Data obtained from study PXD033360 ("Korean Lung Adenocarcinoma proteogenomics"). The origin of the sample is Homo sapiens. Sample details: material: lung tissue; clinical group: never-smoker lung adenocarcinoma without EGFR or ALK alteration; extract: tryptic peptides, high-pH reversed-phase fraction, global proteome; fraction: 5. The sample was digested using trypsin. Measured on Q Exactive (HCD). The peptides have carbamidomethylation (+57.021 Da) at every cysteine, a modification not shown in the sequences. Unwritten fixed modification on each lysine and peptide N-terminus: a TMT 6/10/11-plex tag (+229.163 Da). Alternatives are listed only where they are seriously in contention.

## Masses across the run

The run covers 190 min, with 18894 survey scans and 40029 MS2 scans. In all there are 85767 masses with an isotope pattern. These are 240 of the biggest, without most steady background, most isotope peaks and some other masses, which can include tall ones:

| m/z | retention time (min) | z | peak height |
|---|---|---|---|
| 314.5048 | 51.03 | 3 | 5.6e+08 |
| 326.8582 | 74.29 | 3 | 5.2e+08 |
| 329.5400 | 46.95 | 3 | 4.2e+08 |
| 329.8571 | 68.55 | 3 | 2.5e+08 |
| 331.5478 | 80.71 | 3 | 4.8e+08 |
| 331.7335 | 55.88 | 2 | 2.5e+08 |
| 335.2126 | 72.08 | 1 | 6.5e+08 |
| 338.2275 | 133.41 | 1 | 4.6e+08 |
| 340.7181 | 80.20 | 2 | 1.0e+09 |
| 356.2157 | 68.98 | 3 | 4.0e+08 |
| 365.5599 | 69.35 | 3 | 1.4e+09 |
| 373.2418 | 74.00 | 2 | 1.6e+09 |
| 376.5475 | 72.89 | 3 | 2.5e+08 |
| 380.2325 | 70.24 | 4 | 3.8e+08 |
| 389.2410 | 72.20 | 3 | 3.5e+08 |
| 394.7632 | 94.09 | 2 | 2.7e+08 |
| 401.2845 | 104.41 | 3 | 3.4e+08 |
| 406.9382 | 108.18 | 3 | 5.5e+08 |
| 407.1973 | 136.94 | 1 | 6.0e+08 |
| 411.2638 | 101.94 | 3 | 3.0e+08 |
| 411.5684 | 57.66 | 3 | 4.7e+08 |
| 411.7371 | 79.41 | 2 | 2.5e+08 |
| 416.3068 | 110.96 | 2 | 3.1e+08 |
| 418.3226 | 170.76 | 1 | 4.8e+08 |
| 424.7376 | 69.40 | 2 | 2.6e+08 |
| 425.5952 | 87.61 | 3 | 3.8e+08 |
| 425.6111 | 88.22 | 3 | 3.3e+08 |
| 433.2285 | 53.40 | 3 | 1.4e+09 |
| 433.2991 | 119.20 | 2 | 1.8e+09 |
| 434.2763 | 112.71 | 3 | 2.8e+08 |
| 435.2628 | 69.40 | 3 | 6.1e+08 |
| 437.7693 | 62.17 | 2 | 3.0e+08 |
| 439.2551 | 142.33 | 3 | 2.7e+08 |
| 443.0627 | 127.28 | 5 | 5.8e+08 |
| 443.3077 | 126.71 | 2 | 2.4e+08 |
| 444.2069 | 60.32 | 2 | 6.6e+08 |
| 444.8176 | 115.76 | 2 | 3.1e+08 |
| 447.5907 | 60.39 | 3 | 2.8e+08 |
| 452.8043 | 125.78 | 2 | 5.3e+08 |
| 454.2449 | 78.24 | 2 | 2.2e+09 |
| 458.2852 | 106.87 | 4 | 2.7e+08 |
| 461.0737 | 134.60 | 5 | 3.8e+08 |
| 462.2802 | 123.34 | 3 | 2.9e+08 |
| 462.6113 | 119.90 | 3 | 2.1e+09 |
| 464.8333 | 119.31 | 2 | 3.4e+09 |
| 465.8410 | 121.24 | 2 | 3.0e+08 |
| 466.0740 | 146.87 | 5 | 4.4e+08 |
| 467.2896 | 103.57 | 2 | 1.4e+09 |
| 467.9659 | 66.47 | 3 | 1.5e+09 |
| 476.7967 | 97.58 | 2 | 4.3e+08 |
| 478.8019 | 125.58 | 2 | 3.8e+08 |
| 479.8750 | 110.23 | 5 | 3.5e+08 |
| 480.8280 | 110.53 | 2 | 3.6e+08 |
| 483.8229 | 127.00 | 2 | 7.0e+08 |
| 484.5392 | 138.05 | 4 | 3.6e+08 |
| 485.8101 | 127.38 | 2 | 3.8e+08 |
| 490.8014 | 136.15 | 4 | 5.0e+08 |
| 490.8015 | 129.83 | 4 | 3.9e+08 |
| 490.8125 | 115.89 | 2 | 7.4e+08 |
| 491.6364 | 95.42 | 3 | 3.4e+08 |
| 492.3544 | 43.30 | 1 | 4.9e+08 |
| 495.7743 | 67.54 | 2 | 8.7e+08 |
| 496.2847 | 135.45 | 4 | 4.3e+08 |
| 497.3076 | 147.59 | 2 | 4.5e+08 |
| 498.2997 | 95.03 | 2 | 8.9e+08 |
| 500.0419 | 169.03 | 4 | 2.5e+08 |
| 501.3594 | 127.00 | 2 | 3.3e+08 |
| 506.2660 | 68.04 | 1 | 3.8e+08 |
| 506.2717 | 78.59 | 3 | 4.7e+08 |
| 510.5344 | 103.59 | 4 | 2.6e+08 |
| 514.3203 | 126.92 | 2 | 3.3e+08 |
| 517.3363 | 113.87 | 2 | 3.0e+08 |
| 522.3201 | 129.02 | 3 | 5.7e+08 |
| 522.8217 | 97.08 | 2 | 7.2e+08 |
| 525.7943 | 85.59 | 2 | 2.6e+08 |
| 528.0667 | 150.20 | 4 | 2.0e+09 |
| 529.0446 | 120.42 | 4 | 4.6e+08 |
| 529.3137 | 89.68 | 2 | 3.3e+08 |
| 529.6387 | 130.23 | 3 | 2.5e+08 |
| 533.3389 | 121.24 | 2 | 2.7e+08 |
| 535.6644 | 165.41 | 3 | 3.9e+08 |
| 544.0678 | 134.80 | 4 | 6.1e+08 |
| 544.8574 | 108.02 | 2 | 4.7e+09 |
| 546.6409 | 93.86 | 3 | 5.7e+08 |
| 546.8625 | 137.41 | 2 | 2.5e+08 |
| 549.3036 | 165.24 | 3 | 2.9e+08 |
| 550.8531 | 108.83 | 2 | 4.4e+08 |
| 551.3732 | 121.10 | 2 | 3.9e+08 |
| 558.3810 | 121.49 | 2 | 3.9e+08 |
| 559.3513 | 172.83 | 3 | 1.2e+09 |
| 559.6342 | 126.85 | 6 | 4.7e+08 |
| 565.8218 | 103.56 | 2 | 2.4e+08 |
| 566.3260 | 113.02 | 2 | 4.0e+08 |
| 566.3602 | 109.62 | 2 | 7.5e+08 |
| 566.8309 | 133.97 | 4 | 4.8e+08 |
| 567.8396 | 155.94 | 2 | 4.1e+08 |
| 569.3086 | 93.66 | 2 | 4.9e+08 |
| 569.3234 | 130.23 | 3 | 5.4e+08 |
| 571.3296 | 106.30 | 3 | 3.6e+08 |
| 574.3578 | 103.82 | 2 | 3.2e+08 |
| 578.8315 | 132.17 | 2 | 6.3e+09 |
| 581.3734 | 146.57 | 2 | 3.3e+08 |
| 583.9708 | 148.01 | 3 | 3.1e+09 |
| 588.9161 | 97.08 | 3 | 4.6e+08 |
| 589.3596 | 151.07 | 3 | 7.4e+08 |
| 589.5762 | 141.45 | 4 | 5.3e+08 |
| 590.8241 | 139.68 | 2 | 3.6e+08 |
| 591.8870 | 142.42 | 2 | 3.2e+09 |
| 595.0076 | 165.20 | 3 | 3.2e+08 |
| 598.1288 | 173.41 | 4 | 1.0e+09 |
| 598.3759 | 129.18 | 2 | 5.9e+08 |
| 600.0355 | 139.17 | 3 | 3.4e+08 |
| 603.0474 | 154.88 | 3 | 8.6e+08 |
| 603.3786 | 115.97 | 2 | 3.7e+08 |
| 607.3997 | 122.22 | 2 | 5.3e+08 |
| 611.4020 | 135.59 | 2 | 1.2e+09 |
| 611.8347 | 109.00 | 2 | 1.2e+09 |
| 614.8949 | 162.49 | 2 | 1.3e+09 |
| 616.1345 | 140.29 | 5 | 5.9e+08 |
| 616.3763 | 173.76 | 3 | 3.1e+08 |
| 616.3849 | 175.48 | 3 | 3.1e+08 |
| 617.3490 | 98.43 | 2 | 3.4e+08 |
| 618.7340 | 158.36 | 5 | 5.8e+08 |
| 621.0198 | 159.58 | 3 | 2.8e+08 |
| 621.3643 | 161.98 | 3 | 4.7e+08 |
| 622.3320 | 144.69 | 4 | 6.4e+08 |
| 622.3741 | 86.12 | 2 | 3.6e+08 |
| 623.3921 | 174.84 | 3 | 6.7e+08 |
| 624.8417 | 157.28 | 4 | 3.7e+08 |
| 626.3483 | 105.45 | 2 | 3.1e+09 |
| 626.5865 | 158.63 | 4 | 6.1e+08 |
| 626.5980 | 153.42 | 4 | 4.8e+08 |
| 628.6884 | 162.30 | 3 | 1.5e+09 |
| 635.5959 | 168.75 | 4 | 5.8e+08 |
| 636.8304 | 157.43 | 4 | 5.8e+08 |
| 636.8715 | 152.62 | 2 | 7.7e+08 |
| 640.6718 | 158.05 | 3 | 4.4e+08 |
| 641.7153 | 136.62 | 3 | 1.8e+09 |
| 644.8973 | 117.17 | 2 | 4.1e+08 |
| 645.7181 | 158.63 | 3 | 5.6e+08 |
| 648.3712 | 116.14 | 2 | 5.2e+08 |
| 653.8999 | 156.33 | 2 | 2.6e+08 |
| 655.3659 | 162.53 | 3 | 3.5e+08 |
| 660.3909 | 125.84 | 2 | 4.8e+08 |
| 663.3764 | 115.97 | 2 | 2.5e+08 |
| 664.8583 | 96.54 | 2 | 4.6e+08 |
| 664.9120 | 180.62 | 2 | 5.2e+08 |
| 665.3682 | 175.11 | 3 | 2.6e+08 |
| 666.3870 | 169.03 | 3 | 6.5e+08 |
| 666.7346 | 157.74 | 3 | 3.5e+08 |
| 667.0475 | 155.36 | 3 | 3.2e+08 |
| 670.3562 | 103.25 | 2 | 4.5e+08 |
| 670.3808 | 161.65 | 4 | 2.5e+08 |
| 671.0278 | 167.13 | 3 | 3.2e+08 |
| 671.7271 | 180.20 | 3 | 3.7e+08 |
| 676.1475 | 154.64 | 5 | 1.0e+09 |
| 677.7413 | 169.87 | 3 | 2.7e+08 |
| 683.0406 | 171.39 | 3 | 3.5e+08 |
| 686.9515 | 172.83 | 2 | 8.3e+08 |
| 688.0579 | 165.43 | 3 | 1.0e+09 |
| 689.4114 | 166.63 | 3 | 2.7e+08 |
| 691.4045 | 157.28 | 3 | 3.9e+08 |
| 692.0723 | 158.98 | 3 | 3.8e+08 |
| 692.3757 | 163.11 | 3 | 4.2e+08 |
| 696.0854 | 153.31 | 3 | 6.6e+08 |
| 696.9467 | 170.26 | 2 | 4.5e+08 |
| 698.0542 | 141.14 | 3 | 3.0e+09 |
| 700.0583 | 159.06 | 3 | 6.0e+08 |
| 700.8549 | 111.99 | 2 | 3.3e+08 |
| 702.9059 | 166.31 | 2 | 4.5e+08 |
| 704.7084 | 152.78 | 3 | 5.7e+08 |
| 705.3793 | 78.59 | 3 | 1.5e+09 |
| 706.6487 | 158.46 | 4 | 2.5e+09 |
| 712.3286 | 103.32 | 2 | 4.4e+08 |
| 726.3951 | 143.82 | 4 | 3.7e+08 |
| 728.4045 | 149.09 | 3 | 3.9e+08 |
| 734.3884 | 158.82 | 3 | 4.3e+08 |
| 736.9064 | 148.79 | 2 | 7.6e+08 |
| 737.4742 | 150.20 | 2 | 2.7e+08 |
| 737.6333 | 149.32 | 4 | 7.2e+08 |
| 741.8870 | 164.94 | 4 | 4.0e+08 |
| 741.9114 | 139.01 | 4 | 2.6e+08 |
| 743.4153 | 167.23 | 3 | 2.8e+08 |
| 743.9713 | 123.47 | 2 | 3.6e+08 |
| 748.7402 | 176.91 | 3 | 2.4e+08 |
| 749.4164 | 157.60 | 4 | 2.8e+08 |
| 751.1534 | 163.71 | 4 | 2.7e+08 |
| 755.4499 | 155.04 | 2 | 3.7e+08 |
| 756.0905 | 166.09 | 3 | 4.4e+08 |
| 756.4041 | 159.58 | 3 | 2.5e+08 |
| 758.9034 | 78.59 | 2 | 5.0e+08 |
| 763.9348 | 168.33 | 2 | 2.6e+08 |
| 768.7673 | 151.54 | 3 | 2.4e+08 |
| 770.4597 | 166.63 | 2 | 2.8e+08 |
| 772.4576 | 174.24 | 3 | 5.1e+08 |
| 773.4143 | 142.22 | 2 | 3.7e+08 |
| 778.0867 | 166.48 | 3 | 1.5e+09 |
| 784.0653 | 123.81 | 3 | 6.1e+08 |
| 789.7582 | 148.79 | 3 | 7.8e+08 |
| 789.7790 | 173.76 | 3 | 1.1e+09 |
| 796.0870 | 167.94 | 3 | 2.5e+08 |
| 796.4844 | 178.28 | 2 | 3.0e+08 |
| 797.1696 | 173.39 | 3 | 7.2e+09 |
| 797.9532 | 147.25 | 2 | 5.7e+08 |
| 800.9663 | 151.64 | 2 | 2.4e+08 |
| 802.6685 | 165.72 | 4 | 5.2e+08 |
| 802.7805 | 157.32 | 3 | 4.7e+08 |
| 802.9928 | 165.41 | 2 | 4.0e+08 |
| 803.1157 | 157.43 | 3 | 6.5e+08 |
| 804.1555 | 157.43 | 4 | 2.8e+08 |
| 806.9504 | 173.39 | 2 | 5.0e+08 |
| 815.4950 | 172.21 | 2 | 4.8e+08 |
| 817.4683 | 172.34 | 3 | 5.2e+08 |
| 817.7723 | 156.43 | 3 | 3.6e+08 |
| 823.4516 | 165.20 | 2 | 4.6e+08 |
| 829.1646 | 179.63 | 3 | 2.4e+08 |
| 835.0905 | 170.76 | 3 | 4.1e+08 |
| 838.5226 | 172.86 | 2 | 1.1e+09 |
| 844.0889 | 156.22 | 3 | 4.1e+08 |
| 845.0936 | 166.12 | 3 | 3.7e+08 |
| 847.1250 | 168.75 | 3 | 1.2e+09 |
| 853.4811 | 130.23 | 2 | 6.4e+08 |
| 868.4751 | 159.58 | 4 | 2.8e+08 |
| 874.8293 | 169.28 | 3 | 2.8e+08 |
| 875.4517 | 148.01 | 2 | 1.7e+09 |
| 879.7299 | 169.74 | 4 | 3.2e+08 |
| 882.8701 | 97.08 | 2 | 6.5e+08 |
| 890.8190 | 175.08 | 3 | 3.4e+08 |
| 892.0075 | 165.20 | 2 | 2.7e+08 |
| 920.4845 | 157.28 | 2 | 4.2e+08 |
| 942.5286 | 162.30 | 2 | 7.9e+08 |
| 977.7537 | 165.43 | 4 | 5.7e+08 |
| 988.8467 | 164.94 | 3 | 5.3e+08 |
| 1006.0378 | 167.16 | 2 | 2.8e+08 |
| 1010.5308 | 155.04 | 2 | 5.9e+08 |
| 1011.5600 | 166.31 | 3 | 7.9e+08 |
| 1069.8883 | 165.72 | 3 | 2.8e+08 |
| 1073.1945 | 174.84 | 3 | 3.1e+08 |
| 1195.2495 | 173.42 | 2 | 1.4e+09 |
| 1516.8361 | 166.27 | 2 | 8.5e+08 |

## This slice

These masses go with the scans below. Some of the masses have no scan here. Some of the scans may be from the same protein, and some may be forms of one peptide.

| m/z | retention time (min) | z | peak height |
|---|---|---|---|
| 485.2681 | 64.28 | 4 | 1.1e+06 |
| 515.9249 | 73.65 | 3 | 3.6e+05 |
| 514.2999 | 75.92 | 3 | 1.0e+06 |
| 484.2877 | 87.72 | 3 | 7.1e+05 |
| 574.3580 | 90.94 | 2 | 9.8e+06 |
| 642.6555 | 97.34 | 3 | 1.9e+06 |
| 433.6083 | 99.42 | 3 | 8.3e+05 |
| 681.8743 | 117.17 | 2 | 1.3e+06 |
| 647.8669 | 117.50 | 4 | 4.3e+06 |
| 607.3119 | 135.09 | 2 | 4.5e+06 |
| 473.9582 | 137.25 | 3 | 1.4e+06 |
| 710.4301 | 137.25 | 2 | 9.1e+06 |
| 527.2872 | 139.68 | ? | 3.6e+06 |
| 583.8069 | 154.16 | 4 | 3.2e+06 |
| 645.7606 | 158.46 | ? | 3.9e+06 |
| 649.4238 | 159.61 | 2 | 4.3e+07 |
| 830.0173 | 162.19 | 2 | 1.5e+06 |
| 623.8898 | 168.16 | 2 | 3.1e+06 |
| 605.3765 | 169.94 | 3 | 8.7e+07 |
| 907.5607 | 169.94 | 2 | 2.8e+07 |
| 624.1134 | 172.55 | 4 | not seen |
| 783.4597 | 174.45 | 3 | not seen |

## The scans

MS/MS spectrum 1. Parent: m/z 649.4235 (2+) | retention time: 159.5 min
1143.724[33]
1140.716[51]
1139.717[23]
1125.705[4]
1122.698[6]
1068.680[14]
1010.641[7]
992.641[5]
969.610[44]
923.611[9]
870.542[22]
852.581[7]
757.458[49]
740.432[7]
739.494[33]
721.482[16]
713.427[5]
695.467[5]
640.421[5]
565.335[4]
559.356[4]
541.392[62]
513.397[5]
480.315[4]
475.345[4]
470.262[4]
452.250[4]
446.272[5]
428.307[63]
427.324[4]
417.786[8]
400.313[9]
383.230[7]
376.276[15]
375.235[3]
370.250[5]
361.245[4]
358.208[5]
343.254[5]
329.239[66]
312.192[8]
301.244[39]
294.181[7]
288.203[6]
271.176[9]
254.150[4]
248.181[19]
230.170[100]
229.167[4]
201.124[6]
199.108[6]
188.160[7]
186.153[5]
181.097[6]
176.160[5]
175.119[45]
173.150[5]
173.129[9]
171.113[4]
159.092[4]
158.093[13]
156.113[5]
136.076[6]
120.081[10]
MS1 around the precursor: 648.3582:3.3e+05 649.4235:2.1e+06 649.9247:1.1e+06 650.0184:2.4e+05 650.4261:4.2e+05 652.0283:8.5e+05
Peaks accounted for: y1 at 175.12 | y2 at 288.20 | y3 at 375.24 | y4 at 446.27 | y5 at 559.36 | y7 at 757.46 | y8 at 870.54 | y9 at 969.61 | b1 at 329.24 | b2 at 428.31 | b3 at 541.39 | b5 at 739.49 | b6 at 852.58 | b7 at 923.61 | b8 at 1010.64 | y1-17 at 158.09 | y2-17 at 271.18 | y3-17 at 358.21 | y7-17 at 740.43 | b5-18 at 721.48 | b8-18 at 992.64 | a1 at 301.24 | a2 at 400.31 | a3 at 513.40 | p-18^2 at 640.42 | int PT-28 at 171.11 | int SL-28 at 173.13 | int PT-18 at 181.10 | int PT at 199.11 | int SL at 201.12 | int LPT-18 at 294.18 | int LPT at 312.19 | int PTLA at 383.23 | int PTLAS at 470.26 | intact tag at 230.17
Rank 1: VVLPTLASLR
Assignment confidence: 0.99

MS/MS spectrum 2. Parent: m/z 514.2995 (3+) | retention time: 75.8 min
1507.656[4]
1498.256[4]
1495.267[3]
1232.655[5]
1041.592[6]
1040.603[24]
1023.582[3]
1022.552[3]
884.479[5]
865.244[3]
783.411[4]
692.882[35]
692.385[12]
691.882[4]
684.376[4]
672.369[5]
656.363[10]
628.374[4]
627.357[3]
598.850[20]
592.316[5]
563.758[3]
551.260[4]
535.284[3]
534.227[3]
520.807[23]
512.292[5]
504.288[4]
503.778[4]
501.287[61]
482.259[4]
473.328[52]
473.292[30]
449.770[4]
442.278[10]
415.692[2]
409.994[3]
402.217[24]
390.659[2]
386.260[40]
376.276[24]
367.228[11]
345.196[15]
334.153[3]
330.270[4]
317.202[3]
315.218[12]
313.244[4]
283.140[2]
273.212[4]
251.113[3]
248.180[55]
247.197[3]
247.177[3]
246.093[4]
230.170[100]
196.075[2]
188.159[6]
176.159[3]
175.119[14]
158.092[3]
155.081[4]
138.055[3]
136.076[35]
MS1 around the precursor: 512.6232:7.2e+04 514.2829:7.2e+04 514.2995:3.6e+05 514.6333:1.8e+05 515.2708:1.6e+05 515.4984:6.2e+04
Peaks accounted for: y1 at 376.28 | y2 at 473.33 | y3^2 at 315.22 | y7 at 1040.60 | y7^2 at 520.81 | y9^2 at 598.85 | b1 at 345.20 | b2 at 402.22 | b3 at 501.29 | y7-17 at 1023.58 | y7-17^2 at 512.29 | a1 at 317.20 | a3 at 473.29 | int PGQ at 283.14 | intact tag at 230.17
Rank 1: DGVPGQERPK
Assignment confidence: 0.99

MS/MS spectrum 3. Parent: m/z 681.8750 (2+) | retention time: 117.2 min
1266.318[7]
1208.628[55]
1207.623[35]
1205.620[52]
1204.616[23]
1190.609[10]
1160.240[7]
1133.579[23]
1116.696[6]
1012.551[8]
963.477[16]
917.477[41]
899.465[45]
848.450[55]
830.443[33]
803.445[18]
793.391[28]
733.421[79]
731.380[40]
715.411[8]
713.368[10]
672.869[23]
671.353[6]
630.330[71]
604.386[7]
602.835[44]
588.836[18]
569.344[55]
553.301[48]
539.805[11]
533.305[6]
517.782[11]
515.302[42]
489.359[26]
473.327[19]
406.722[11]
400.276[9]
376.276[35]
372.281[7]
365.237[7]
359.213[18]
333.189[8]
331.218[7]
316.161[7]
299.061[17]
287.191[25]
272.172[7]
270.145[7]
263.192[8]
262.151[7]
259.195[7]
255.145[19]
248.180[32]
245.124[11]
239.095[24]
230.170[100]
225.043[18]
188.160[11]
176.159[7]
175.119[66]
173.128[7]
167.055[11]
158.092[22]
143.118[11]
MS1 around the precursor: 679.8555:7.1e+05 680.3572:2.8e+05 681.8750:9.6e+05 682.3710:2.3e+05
Peaks accounted for: y1 at 175.12 | y2 at 262.15 | y3 at 333.19 | y5 at 533.31 | y7 at 733.42 | y8 at 848.45 | y9 at 963.48 | b1 at 287.19 | b2 at 400.28 | b3 at 515.30 | b4 at 630.33 | b5 at 731.38 | b6 at 830.44 | b7 at 917.48 | y1-17 at 158.09 | y2-17 at 245.12 | y3-17 at 316.16 | y7-18 at 715.41 | b5-18 at 713.37 | b7-18 at 899.47 | b8-18 at 1012.55 | a1 at 259.20 | a2 at 372.28 | p-18^2 at 672.87 | intact tag at 230.17
Rank 1: GLDDTVSIASR
Assignment confidence: 0.99

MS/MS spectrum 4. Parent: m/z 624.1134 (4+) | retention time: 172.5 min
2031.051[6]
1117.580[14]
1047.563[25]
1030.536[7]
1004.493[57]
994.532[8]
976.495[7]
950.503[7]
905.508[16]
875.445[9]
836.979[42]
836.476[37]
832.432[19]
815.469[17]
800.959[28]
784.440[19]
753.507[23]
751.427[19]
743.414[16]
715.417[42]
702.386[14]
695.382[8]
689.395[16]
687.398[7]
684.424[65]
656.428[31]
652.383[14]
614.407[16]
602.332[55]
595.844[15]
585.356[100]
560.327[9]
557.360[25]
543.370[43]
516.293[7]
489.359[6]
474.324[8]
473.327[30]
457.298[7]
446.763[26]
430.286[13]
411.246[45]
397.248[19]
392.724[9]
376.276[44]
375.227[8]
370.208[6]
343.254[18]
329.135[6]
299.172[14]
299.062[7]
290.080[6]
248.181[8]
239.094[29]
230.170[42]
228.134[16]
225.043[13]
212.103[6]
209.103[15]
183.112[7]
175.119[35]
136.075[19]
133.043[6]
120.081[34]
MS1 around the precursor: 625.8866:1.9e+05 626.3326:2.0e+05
Peaks accounted for: y1 at 175.12 | y5 at 702.39 | y11^2 at 687.40 | y12^2 at 751.43 | y13^2 at 800.96 | y14^2 at 836.48 | b1 at 343.25 | b3 at 457.30 | b4 at 585.36 | b5 at 684.42 | b6^2 at 411.25 | b7^2 at 446.76 | b9^2 at 560.33 | b10^2 at 595.84 | b11^2 at 652.38 | y6-17 at 832.43 | a4 at 557.36 | a5 at 656.43 | int AVQ at 299.17 | int AVQA at 370.21 | imm F at 120.08 | intact tag at 230.17 | y14^2 iso1 at 836.98
Rank 1: IGGQVHAVQALVQLFLERER isolated at M+1
Assignment confidence: 0.99

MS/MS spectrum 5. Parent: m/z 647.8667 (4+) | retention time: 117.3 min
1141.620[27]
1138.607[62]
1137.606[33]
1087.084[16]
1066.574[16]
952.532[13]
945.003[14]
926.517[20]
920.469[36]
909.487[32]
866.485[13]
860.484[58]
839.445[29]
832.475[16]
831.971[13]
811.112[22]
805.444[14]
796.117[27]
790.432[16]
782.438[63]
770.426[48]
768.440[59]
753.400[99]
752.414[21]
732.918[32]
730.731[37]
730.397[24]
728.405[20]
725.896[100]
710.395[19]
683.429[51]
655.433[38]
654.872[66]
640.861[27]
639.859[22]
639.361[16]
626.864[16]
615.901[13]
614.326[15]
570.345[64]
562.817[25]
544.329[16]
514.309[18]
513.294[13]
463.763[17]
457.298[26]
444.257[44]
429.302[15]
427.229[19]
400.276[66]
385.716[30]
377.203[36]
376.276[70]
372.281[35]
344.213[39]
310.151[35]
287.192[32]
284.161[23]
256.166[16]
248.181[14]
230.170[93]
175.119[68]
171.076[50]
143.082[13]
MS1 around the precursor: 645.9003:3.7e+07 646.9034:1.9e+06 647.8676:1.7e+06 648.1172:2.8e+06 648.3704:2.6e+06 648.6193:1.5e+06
Peaks accounted for: y1 at 175.12 | y4 at 444.26 | y7 at 770.43 | y7^2 at 385.72 | y9 at 926.52 | y9^2 at 463.76 | y10^2 at 513.29 | y13^2 at 654.87 | y15^2 at 732.92 | y16^2 at 790.43 | y22^3 at 730.40 | b1 at 287.19 | b2 at 400.28 | b4 at 570.35 | b5 at 683.43 | b9^2 at 562.82 | b11^2 at 640.86 | b13^2 at 725.90 | b14^2 at 782.44 | b15^2 at 831.97 | b16^2 at 860.48 | b23^3 at 805.44 | y4-17 at 427.23 | y7-17 at 753.40 | y7-17^2 at 377.20 | y9-17 at 909.49 | y19-17^2 at 945.00 | a2 at 372.28 | a5 at 655.43 | int P[+15.9949]G-28 at 143.08 | int P[+15.9949]G at 171.08 | int VGV at 256.17 | int LP[+15.9949]G at 284.16 | intact tag at 230.17 | y22^3 iso1 at 730.73 | b15^2 iso1 at 832.48
Rank 1: GLP[+15.9949]GLP[+15.9949]GRDGVP[+15.9949]GLVGVP[+15.9949]GRP[+15.9949]GVR
Assignment confidence: 0.75

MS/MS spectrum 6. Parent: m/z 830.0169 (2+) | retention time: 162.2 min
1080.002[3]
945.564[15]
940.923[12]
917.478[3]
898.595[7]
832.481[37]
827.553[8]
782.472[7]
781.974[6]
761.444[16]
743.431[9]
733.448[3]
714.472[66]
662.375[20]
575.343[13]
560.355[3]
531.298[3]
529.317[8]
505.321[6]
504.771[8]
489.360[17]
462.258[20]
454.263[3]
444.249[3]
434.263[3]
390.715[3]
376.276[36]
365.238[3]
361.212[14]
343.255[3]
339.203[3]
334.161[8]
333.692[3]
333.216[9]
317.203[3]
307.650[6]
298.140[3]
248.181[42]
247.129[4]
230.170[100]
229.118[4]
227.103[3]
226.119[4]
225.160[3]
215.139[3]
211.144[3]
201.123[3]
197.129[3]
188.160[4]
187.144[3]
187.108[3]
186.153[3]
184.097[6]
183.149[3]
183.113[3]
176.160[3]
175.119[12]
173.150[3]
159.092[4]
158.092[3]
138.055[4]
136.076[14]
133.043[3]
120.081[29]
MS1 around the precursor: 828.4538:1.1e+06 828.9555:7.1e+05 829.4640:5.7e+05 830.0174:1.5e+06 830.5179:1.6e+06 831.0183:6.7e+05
Peaks accounted for: y1 at 376.28 | y2 at 489.36 | y4 at 714.47 | y5 at 827.55 | y6 at 898.60 | b1 at 361.21 | b2 at 462.26 | b3 at 575.34 | b4 at 662.38 | b5 at 761.44 | b6 at 832.48 | b7 at 945.56 | b2-18 at 444.25 | b5-18 at 743.43 | a1 at 333.22 | a2 at 434.26 | a5 at 733.45 | int IS-18 at 183.11 | int LP-28 at 183.15 | int SV at 187.11 | int TI-28 at 187.14 | int TI-18 at 197.13 | int IS at 201.12 | int LP at 211.14 | int TI at 215.14 | int PQ at 226.12 | int LPQ at 339.20 | intact tag at 230.17
Rank 1: MTISVALPQLK
Assignment confidence: 0.99

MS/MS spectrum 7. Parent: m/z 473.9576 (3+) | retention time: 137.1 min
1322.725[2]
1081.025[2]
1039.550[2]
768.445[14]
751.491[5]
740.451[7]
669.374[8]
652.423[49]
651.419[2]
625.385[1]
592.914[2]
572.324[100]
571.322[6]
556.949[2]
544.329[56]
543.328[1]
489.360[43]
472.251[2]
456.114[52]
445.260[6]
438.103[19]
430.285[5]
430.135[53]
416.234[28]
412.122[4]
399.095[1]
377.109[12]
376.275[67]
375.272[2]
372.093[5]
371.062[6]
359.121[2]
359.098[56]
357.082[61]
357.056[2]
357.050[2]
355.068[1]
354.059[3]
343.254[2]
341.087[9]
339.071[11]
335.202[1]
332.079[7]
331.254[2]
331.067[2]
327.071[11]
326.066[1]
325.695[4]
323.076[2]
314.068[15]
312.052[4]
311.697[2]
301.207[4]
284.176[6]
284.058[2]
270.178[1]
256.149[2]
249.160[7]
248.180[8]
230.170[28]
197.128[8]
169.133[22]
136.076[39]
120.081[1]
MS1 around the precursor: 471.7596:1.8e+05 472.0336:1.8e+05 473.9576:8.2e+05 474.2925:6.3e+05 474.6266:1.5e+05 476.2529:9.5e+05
Peaks accounted for: y1 at 376.28 | y2 at 489.36 | y3 at 652.42 | y4 at 751.49 | b1 at 301.21 | b2 at 416.23 | b4 at 572.32 | b5 at 669.37 | b6 at 768.45 | a3 at 445.26 | a4 at 544.33 | a6 at 740.45 | int VP-28 at 169.13 | int VP at 197.13 | imm Y at 136.08 | intact tag at 230.17
Rank 1: ADGVPVYLK
Assignment confidence: 0.99

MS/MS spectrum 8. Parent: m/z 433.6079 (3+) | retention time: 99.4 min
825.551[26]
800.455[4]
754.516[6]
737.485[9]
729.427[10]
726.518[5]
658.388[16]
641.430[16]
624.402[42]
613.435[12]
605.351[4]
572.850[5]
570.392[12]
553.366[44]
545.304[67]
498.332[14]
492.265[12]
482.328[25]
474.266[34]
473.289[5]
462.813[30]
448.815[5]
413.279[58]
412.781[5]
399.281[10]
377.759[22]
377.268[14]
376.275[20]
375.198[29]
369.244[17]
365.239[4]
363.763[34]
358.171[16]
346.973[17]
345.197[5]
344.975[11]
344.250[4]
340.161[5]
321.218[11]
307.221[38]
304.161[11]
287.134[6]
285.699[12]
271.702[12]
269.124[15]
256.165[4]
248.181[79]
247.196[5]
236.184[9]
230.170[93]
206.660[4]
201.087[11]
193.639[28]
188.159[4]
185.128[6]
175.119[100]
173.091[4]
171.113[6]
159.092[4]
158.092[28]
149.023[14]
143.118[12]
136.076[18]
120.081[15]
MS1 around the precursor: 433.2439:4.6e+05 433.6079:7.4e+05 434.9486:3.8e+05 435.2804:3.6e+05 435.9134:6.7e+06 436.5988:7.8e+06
Peaks accounted for: y1 at 175.12 | y2 at 304.16 | y3 at 375.20 | y4 at 474.27 | y5 at 545.30 | y6 at 658.39 | y7 at 729.43 | y8 at 800.46 | b1^2 at 193.64 | b3 at 570.39 | b3^2 at 285.70 | b4 at 641.43 | b4^2 at 321.22 | b5 at 754.52 | b5^2 at 377.76 | b6 at 825.55 | b6^2 at 413.28 | b7^2 at 462.81 | b8^2 at 498.33 | y1-17 at 158.09 | y2-17 at 287.13 | y3-17 at 358.17 | b2-17 at 482.33 | b3-17 at 553.37 | b4-17 at 624.40 | b5-17 at 737.49 | b5-17^2 at 369.24 | a4 at 613.44 | a5 at 726.52 | int AV-28 at 143.12 | int AV at 171.11 | int AE-28 at 173.09 | int LA at 185.13 | int AE at 201.09 | int LAA at 256.17 | intact tag at 230.17
Rank 1: RLAAIAVAER
Assignment confidence: 0.99

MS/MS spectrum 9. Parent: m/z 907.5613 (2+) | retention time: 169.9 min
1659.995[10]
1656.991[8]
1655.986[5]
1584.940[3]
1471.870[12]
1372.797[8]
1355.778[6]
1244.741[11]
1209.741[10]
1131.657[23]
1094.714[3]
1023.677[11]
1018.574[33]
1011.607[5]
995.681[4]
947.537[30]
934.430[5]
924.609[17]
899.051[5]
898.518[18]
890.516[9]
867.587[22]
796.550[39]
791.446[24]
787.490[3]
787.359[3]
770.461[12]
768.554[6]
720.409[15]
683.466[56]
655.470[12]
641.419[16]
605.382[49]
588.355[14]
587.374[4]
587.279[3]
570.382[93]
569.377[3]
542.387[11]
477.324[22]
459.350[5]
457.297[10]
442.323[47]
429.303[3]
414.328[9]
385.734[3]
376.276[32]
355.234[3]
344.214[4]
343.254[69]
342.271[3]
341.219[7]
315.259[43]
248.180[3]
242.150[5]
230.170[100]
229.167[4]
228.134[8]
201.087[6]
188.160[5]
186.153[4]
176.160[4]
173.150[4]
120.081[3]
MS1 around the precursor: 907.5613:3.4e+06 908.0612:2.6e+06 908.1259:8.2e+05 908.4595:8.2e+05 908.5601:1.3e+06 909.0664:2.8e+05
Peaks accounted for: y1 at 376.28 | y2 at 477.32 | y3 at 605.38 | y4 at 720.41 | y5 at 791.45 | y6 at 890.52 | y7 at 947.54 | y8 at 1018.57 | y9 at 1131.66 | y10 at 1244.74 | y11 at 1372.80 | y12 at 1471.87 | b1 at 343.25 | b2 at 442.32 | b3 at 570.38 | b4 at 683.47 | b5 at 796.55 | b6 at 867.59 | b7 at 924.61 | b8 at 1023.68 | b9 at 1094.71 | b10 at 1209.74 | y3-18 at 587.37 | y3-17 at 588.36 | y11-17 at 1355.78 | a1 at 315.26 | a2 at 414.33 | a3 at 542.39 | a4 at 655.47 | a5 at 768.55 | a8 at 995.68 | p-17^2 at 899.05 | int VQ at 228.13 | int QL at 242.15 | int VQL at 341.22 | int QLL at 355.23 | intact tag at 230.17
Rank 1: IVQLLAGVADQTK
Assignment confidence: 0.99

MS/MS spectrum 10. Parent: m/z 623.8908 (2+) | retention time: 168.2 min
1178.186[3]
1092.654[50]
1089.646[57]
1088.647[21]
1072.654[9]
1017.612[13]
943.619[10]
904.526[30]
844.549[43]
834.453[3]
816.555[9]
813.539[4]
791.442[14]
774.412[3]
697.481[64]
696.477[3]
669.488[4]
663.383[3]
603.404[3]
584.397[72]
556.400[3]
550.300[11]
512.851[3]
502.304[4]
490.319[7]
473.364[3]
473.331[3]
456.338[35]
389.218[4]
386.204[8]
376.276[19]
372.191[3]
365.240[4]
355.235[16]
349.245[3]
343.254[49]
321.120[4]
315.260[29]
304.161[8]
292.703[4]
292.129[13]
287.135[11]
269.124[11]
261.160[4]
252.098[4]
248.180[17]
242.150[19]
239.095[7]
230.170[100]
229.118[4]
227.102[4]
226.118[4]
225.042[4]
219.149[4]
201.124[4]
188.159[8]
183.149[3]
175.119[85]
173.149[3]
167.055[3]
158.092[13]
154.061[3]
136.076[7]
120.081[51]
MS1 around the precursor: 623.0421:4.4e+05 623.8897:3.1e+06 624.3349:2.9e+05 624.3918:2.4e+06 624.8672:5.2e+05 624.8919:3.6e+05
Peaks accounted for: y1 at 175.12 | y2 at 304.16 | y4 at 550.30 | y5 at 663.38 | y6 at 791.44 | y7 at 904.53 | b1 at 343.25 | b2 at 456.34 | b3 at 584.40 | b4 at 697.48 | b5 at 844.55 | b6 at 943.62 | b7 at 1072.65 | y1-17 at 158.09 | y2-17 at 287.14 | y3-17 at 386.20 | y6-17 at 774.41 | a1 at 315.26 | a3 at 556.40 | a4 at 669.49 | a5 at 816.56 | int VE-28 at 201.12 | int VE at 229.12 | int LQ at 242.15 | int LF at 261.16 | int LQL at 355.24 | int QLF at 389.22 | int LQLF at 502.30 | imm F at 120.08 | intact tag at 230.17
Rank 1: LLQLFVER
Assignment confidence: 0.99

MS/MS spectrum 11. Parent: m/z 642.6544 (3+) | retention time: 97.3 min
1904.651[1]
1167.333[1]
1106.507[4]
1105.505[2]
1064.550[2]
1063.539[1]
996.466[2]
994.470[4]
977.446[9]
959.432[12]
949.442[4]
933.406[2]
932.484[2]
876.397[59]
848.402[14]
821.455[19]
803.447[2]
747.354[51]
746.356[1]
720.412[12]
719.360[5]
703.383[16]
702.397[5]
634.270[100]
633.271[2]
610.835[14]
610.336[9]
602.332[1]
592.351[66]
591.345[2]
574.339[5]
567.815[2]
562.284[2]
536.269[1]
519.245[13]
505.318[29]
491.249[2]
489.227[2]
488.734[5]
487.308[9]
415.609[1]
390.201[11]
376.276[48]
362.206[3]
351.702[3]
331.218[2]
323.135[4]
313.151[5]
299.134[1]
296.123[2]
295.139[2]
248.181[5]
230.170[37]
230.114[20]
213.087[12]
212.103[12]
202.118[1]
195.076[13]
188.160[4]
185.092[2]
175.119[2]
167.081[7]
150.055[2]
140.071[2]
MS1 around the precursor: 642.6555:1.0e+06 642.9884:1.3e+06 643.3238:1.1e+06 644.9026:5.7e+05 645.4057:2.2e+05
Peaks accounted for: y1 at 376.28 | y2 at 505.32 | y3 at 592.35 | y4 at 720.41 | y5 at 821.46 | b1 at 390.20 | b2 at 519.25 | b3 at 634.27 | b4 at 747.35 | b5 at 876.40 | b6 at 977.45 | b7 at 1105.51 | y2-18 at 487.31 | y3-18 at 574.34 | y4-18 at 702.40 | y4-17 at 703.38 | y4-18^2 at 351.70 | y5-18 at 803.45 | y6-17 at 932.48 | b6-18 at 959.43 | a1 at 362.21 | a2 at 491.25 | a4 at 719.36 | a5 at 848.40 | int TQ-28 at 202.12 | int TQ-18 at 212.10 | int TQ at 230.11 | intact tag at 230.17
Rank 1: CEDLETQTQSEK
Assignment confidence: 0.99

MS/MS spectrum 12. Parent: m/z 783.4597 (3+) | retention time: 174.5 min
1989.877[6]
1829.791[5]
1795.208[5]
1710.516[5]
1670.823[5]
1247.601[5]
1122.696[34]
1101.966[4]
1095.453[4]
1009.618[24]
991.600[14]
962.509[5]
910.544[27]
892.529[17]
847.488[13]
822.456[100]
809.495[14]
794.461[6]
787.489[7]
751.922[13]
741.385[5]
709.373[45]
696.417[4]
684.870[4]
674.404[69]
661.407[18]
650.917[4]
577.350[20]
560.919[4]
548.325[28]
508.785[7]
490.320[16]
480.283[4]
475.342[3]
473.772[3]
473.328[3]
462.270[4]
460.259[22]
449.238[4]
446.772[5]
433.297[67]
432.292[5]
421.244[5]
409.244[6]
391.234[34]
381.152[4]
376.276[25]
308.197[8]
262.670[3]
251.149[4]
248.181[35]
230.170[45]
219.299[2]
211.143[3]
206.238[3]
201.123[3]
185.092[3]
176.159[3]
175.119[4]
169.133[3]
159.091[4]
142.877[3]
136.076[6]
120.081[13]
Peaks accounted for: y1 at 376.28 | y2 at 433.30 | y3 at 490.32 | y4 at 577.35 | y5 at 674.40 | y6 at 787.49 | b4 at 709.37 | b5 at 822.46 | a5 at 794.46 | int PS at 185.09 | int LP at 211.14 | int LPP at 308.20 | int PPLT at 409.24 | int PPLTA at 480.28 | imm F at 120.08 | imm Y at 136.08 | intact tag at 230.17
Rank 1: YTSQLPPLTAFILPSGGK
Assignment confidence: 0.90

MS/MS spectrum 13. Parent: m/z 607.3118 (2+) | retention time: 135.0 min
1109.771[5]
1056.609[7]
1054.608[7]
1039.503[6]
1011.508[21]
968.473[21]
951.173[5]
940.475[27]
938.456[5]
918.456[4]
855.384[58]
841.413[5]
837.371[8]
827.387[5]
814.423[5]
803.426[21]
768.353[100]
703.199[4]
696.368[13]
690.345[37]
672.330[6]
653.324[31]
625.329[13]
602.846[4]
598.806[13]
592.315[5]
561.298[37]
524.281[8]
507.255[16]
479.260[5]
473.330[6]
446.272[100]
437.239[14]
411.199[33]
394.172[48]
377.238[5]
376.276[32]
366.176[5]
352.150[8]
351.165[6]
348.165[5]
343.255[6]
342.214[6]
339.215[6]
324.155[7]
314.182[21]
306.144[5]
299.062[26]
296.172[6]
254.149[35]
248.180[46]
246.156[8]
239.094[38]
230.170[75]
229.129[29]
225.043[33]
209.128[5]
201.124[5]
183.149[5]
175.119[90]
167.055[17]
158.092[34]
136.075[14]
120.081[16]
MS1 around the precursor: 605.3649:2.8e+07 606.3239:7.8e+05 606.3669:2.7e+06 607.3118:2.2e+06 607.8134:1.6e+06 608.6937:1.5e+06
Peaks accounted for: y1 at 175.12 | y2 at 246.16 | y4 at 446.27 | y5 at 561.30 | y6 at 690.35 | b2 at 524.28 | b3 at 653.32 | b4 at 768.35 | b6 at 968.47 | b7 at 1039.50 | y1-17 at 158.09 | y2-17 at 229.13 | y6-18 at 672.33 | a3 at 625.33 | a6 at 940.48 | a7 at 1011.51 | p-17^2 at 598.81 | int TV at 201.12 | imm Y at 136.08 | intact tag at 230.17
Rank 1: MYEDTVAR
Assignment confidence: 0.80

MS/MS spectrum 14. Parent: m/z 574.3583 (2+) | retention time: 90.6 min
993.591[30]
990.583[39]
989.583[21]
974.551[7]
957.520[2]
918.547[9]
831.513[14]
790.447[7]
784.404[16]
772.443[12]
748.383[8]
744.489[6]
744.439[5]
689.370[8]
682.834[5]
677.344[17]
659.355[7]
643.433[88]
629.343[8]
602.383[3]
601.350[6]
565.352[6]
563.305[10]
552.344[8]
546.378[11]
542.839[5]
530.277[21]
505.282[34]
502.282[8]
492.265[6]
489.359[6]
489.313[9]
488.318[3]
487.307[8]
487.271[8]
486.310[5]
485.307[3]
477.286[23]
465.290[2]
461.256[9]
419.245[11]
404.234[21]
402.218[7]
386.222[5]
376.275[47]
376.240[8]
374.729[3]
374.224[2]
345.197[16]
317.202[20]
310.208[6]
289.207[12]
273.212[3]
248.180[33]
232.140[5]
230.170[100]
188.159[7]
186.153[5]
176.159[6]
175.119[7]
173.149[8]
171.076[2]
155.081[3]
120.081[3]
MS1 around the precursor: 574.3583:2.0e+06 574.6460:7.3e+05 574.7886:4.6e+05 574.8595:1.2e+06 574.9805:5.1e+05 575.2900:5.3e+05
Peaks accounted for: y1 at 376.28 | y2 at 489.36 | y3 at 546.38 | y4 at 643.43 | y6 at 831.51 | b1 at 317.20 | b2 at 404.23 | b3 at 505.28 | b5 at 659.36 | b6 at 772.44 | b2-18 at 386.22 | b3-18 at 487.27 | a1 at 289.21 | a2 at 376.24 | a3 at 477.29 | p-18^2 at 565.35 | intact tag at 230.17
Rank 1: SSTPGLK
Assignment confidence: 0.99

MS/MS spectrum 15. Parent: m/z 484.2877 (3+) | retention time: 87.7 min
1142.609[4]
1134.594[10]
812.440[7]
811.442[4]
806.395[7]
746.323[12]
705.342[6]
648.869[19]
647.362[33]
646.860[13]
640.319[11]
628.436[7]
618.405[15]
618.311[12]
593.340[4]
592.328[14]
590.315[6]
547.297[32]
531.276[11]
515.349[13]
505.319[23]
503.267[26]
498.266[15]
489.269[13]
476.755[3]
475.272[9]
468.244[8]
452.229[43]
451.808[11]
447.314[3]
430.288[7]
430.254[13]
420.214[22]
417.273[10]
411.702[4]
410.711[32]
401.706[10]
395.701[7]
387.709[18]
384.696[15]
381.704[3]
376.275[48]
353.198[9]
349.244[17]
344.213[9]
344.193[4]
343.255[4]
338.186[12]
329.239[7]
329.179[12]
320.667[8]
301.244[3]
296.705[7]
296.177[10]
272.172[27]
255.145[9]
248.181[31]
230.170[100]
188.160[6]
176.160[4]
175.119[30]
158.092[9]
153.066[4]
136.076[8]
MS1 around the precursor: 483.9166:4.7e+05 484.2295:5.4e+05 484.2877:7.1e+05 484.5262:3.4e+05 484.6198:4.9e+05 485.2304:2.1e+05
Peaks accounted for: y1 at 376.28 | y5^2 at 417.27 | b1 at 329.24 | b2 at 489.27 | b3 at 618.31 | b4 at 705.34 | b5 at 806.40 | y2-17 at 515.35 | y3-17 at 628.44 | a1 at 301.24 | a3 at 590.32 | intact tag at 230.17
Rank 1: VCESTLRK
Assignment confidence: 0.85

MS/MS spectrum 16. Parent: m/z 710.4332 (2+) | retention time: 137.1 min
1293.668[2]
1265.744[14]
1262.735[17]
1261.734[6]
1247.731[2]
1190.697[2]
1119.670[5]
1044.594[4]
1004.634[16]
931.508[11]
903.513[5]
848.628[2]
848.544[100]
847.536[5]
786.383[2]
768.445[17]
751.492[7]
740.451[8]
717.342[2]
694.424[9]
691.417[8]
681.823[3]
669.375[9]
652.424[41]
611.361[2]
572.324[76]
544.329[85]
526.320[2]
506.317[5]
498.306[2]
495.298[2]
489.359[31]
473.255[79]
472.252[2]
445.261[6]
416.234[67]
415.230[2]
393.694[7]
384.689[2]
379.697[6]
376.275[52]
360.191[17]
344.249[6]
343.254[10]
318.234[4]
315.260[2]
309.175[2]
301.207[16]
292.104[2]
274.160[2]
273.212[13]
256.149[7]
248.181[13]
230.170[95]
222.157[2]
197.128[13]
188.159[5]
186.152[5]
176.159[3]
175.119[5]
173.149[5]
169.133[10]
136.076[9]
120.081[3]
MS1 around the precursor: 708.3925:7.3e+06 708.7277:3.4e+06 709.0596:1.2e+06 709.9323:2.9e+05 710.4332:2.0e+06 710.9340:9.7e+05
Same neutral mass as scan 7, at another charge and at about the same time. Shared peaks include that scan's b2, b4, b5, b6, y1, y2, y3 and y4.
Peaks accounted for: y1 at 376.28 | y2 at 489.36 | y3 at 652.42 | y4 at 751.49 | y5 at 848.54 | y7 at 1004.63 | y8 at 1119.67 | b1 at 301.21 | b2 at 416.23 | b3 at 473.26 | b4 at 572.32 | b5 at 669.38 | b6 at 768.45 | b7 at 931.51 | b8 at 1044.59 | a1 at 273.21 | a3 at 445.26 | a4 at 544.33 | a6 at 740.45 | a7 at 903.51 | int VP-28 at 169.13 | int VP at 197.13 | int PVY at 360.19 | imm Y at 136.08 | intact tag at 230.17
Rank 1: ADGVPVYLK
Assignment confidence: 0.99

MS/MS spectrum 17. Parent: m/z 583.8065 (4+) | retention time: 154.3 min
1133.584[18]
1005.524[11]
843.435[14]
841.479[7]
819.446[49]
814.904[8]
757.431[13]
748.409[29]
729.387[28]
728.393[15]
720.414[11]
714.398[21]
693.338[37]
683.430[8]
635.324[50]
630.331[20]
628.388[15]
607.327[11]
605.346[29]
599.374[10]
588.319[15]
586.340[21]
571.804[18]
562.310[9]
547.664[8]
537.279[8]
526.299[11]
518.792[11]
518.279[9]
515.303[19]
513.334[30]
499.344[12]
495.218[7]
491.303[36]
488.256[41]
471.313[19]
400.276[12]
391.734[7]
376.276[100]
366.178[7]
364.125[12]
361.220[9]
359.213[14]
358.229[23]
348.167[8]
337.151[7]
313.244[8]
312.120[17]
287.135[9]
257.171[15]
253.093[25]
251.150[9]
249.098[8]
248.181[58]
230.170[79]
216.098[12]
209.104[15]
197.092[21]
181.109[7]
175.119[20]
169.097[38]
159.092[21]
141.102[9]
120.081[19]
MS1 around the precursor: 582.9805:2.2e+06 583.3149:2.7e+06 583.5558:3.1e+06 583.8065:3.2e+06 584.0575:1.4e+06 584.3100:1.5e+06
Peaks accounted for: y1 at 376.28 | y2 at 491.30 | y3 at 605.35 | b1 at 359.21 | b2 at 488.26 | b3 at 635.32 | b4 at 748.41 | b5 at 819.45 | b6 at 1005.52 | b7 at 1133.58 | b9^2 at 693.34 | y3-17 at 588.32 | a3 at 607.33 | a4 at 720.41 | int HDL at 366.18 | int HDLE at 495.22 | int FLAW at 518.28 | imm F at 120.08 | imm W at 159.09 | intact tag at 230.17
Rank 1: EEFLAWQHDLEVNDK isolated at M+1
Assignment confidence: 0.99

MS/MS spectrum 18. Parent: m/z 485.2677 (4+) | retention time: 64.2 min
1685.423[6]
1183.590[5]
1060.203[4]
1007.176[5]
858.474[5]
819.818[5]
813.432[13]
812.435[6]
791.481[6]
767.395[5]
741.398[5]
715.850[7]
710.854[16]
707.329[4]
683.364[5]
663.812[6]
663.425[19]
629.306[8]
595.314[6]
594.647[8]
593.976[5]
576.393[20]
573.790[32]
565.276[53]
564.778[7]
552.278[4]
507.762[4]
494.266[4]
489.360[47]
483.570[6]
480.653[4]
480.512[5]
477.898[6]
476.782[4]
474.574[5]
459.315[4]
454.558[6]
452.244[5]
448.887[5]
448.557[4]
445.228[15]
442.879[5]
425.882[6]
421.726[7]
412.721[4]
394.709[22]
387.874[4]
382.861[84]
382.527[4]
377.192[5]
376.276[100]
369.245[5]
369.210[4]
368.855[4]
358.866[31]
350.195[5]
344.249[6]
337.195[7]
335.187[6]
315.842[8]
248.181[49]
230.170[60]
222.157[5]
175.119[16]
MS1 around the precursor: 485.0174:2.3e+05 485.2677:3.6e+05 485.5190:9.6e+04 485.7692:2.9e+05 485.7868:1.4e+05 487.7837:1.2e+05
Peaks accounted for: y1 at 376.28 | y2 at 489.36 | y3 at 576.39 | y4 at 663.43 | y5 at 791.48 | b4^2 at 337.20 | b5^2 at 394.71 | b8^2 at 573.79 | b8^3 at 382.86 | b10^3 at 454.56 | b11^3 at 483.57 | y12-18^2 at 767.40 | b7-17^2 at 507.76 | b8-18^2 at 564.78 | b8-17^2 at 565.28 | b9-17^2 at 629.31 | b11-18^2 at 715.85 | p-18^4 at 480.51 | intact tag at 230.17
Rank 1: RGTEDRSDQSSLK isolated at M+1
Assignment confidence: 0.99

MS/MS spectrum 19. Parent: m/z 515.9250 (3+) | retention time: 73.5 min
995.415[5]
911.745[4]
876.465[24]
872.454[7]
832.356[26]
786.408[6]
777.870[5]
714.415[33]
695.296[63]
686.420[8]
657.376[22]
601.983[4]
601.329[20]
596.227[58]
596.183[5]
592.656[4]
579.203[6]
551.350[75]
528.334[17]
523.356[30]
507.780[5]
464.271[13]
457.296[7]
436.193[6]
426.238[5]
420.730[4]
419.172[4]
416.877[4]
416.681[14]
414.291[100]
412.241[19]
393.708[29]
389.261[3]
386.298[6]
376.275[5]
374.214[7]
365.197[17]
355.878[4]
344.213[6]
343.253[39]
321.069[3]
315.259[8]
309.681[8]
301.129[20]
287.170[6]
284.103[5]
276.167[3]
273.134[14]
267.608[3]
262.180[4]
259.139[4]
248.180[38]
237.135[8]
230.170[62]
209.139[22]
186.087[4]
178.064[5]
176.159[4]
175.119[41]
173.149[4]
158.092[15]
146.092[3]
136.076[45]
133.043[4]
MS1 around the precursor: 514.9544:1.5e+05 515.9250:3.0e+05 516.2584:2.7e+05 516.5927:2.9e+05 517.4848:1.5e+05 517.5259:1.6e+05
Peaks accounted for: y1 at 175.12 | y2 at 276.17 | y3 at 436.19 | y4 at 596.23 | y5 at 695.30 | y6 at 832.36 | y6^2 at 416.68 | y7 at 995.42 | b1 at 343.25 | b2 at 414.29 | b3 at 551.35 | b4 at 714.42 | b5^2 at 426.24 | y1-17 at 158.09 | y2-17 at 259.14 | y3-17 at 419.17 | y4-17 at 579.20 | a1 at 315.26 | a2 at 386.30 | a3 at 523.36 | a4 at 686.42 | int HV-28 at 209.14 | int HV at 237.14 | int HY-28 at 273.13 | int HY at 301.13 | int CC at 321.07 | imm C(cam) at 133.04 | imm Y at 136.08 | intact tag at 230.17
Rank 1: LAHYHVCCTR
Assignment confidence: 0.99

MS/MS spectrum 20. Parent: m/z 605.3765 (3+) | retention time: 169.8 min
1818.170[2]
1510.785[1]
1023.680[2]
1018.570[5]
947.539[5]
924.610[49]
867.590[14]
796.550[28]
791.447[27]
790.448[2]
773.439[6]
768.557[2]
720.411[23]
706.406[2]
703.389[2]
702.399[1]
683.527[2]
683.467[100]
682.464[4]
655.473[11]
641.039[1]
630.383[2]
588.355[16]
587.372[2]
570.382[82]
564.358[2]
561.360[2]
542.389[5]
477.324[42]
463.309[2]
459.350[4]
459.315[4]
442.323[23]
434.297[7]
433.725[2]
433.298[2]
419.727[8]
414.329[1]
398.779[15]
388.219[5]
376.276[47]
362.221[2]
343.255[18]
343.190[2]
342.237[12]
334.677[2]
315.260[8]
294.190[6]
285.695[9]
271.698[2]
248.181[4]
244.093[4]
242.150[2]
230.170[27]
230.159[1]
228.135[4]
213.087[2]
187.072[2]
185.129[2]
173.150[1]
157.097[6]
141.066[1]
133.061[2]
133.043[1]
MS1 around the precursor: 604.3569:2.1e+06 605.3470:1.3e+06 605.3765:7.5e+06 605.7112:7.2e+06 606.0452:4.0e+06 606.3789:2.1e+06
The same neutral mass as scan 9, in a different charge state and at about the same time. Shared peaks include that scan's b7, b8, y1, y2, y4, y5, y7 and y8.
Peaks accounted for: y1 at 376.28 | y2 at 477.32 | y4 at 720.41 | y5 at 791.45 | y7 at 947.54 | y8 at 1018.57 | b1 at 343.26 | b2 at 442.32 | b3 at 570.38 | b4 at 683.47 | b5 at 796.55 | b6 at 867.59 | b7 at 924.61 | b8 at 1023.68 | y2-18 at 459.32 | y2-18^2 at 230.16 | y3-18 at 587.37 | y3-17 at 588.36 | y3-18^2 at 294.19 | y4-18 at 702.40 | y4-17 at 703.39 | y5-18 at 773.44 | a1 at 315.26 | a2 at 414.33 | a3 at 542.39 | a4 at 655.47 | a5 at 768.56 | int GV at 157.10 | int LA at 185.13 | int AD at 187.07 | int VQ at 228.14 | int QL at 242.15 | int DQ at 244.09 | intact tag at 230.17
Rank 1: IVQLLAGVADQTK
Assignment confidence: 0.99

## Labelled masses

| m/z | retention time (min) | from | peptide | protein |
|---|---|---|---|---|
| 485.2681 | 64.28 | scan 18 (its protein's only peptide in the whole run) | RGTEDRSDQSSLK isolated at M+1 | YTHDC2 (rests on one peptide) |
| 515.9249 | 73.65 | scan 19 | LAHYHVCCTR | GNE |
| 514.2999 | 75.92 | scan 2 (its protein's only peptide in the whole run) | DGVPGQERPK | MAP4 (rests on one peptide) |
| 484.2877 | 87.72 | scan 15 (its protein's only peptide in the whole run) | VCESTLRK | BRF1 (rests on one peptide) |
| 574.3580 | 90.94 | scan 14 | SSTPGLK | TLE3 |
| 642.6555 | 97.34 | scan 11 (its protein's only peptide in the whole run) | CEDLETQTQSEK | PODXL (rests on one peptide) |
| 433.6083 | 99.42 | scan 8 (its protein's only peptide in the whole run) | RLAAIAVAER | YTHDC2 (rests on one peptide) |
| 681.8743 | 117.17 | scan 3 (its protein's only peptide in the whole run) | GLDDTVSIASR | SPEN (rests on one peptide) |
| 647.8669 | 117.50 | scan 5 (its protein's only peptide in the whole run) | GLP[+15.9949]GLP[+15.9949]GRDGVP[+15.9949]GLVGVP[+15.9949]GRP[+15.9949]GVR (uncertain) | COL21A1, if the peptide is right (rests on one peptide) |
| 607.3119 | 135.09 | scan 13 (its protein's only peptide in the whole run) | MYEDTVAR (uncertain) | ZBTB1, if the peptide is right (rests on one peptide) |
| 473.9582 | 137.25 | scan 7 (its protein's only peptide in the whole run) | ADGVPVYLK | COX7A2L (rests on one peptide) |
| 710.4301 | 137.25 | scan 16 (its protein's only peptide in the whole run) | ADGVPVYLK | COX7A2L (rests on one peptide) |
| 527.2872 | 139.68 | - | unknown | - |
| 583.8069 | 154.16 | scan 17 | EEFLAWQHDLEVNDK isolated at M+1 | PRKAB1 |
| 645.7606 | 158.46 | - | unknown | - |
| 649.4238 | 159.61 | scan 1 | VVLPTLASLR | PLCB3 |
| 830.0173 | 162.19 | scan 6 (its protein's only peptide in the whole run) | MTISVALPQLK | AKAP17A (rests on one peptide) |
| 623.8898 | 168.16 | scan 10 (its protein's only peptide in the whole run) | LLQLFVER | SPG11 (rests on one peptide) |
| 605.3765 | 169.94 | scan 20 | IVQLLAGVADQTK | SLC25A12 |
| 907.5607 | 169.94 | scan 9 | IVQLLAGVADQTK | SLC25A12 |
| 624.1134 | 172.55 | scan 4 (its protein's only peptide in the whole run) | IGGQVHAVQALVQLFLERER isolated at M+1 | WAPL (rests on one peptide) |
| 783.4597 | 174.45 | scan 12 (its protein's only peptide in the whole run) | YTSQLPPLTAFILPSGGK | MMAB (rests on one peptide) |

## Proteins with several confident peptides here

- Scans 8 and 18: 2 peptides of 3'-5' RNA helicase YTHDC2 (YTHDC2, Q9H6S0). These scans cover residues 250-259 and 1242-1254 of its 1430 residues.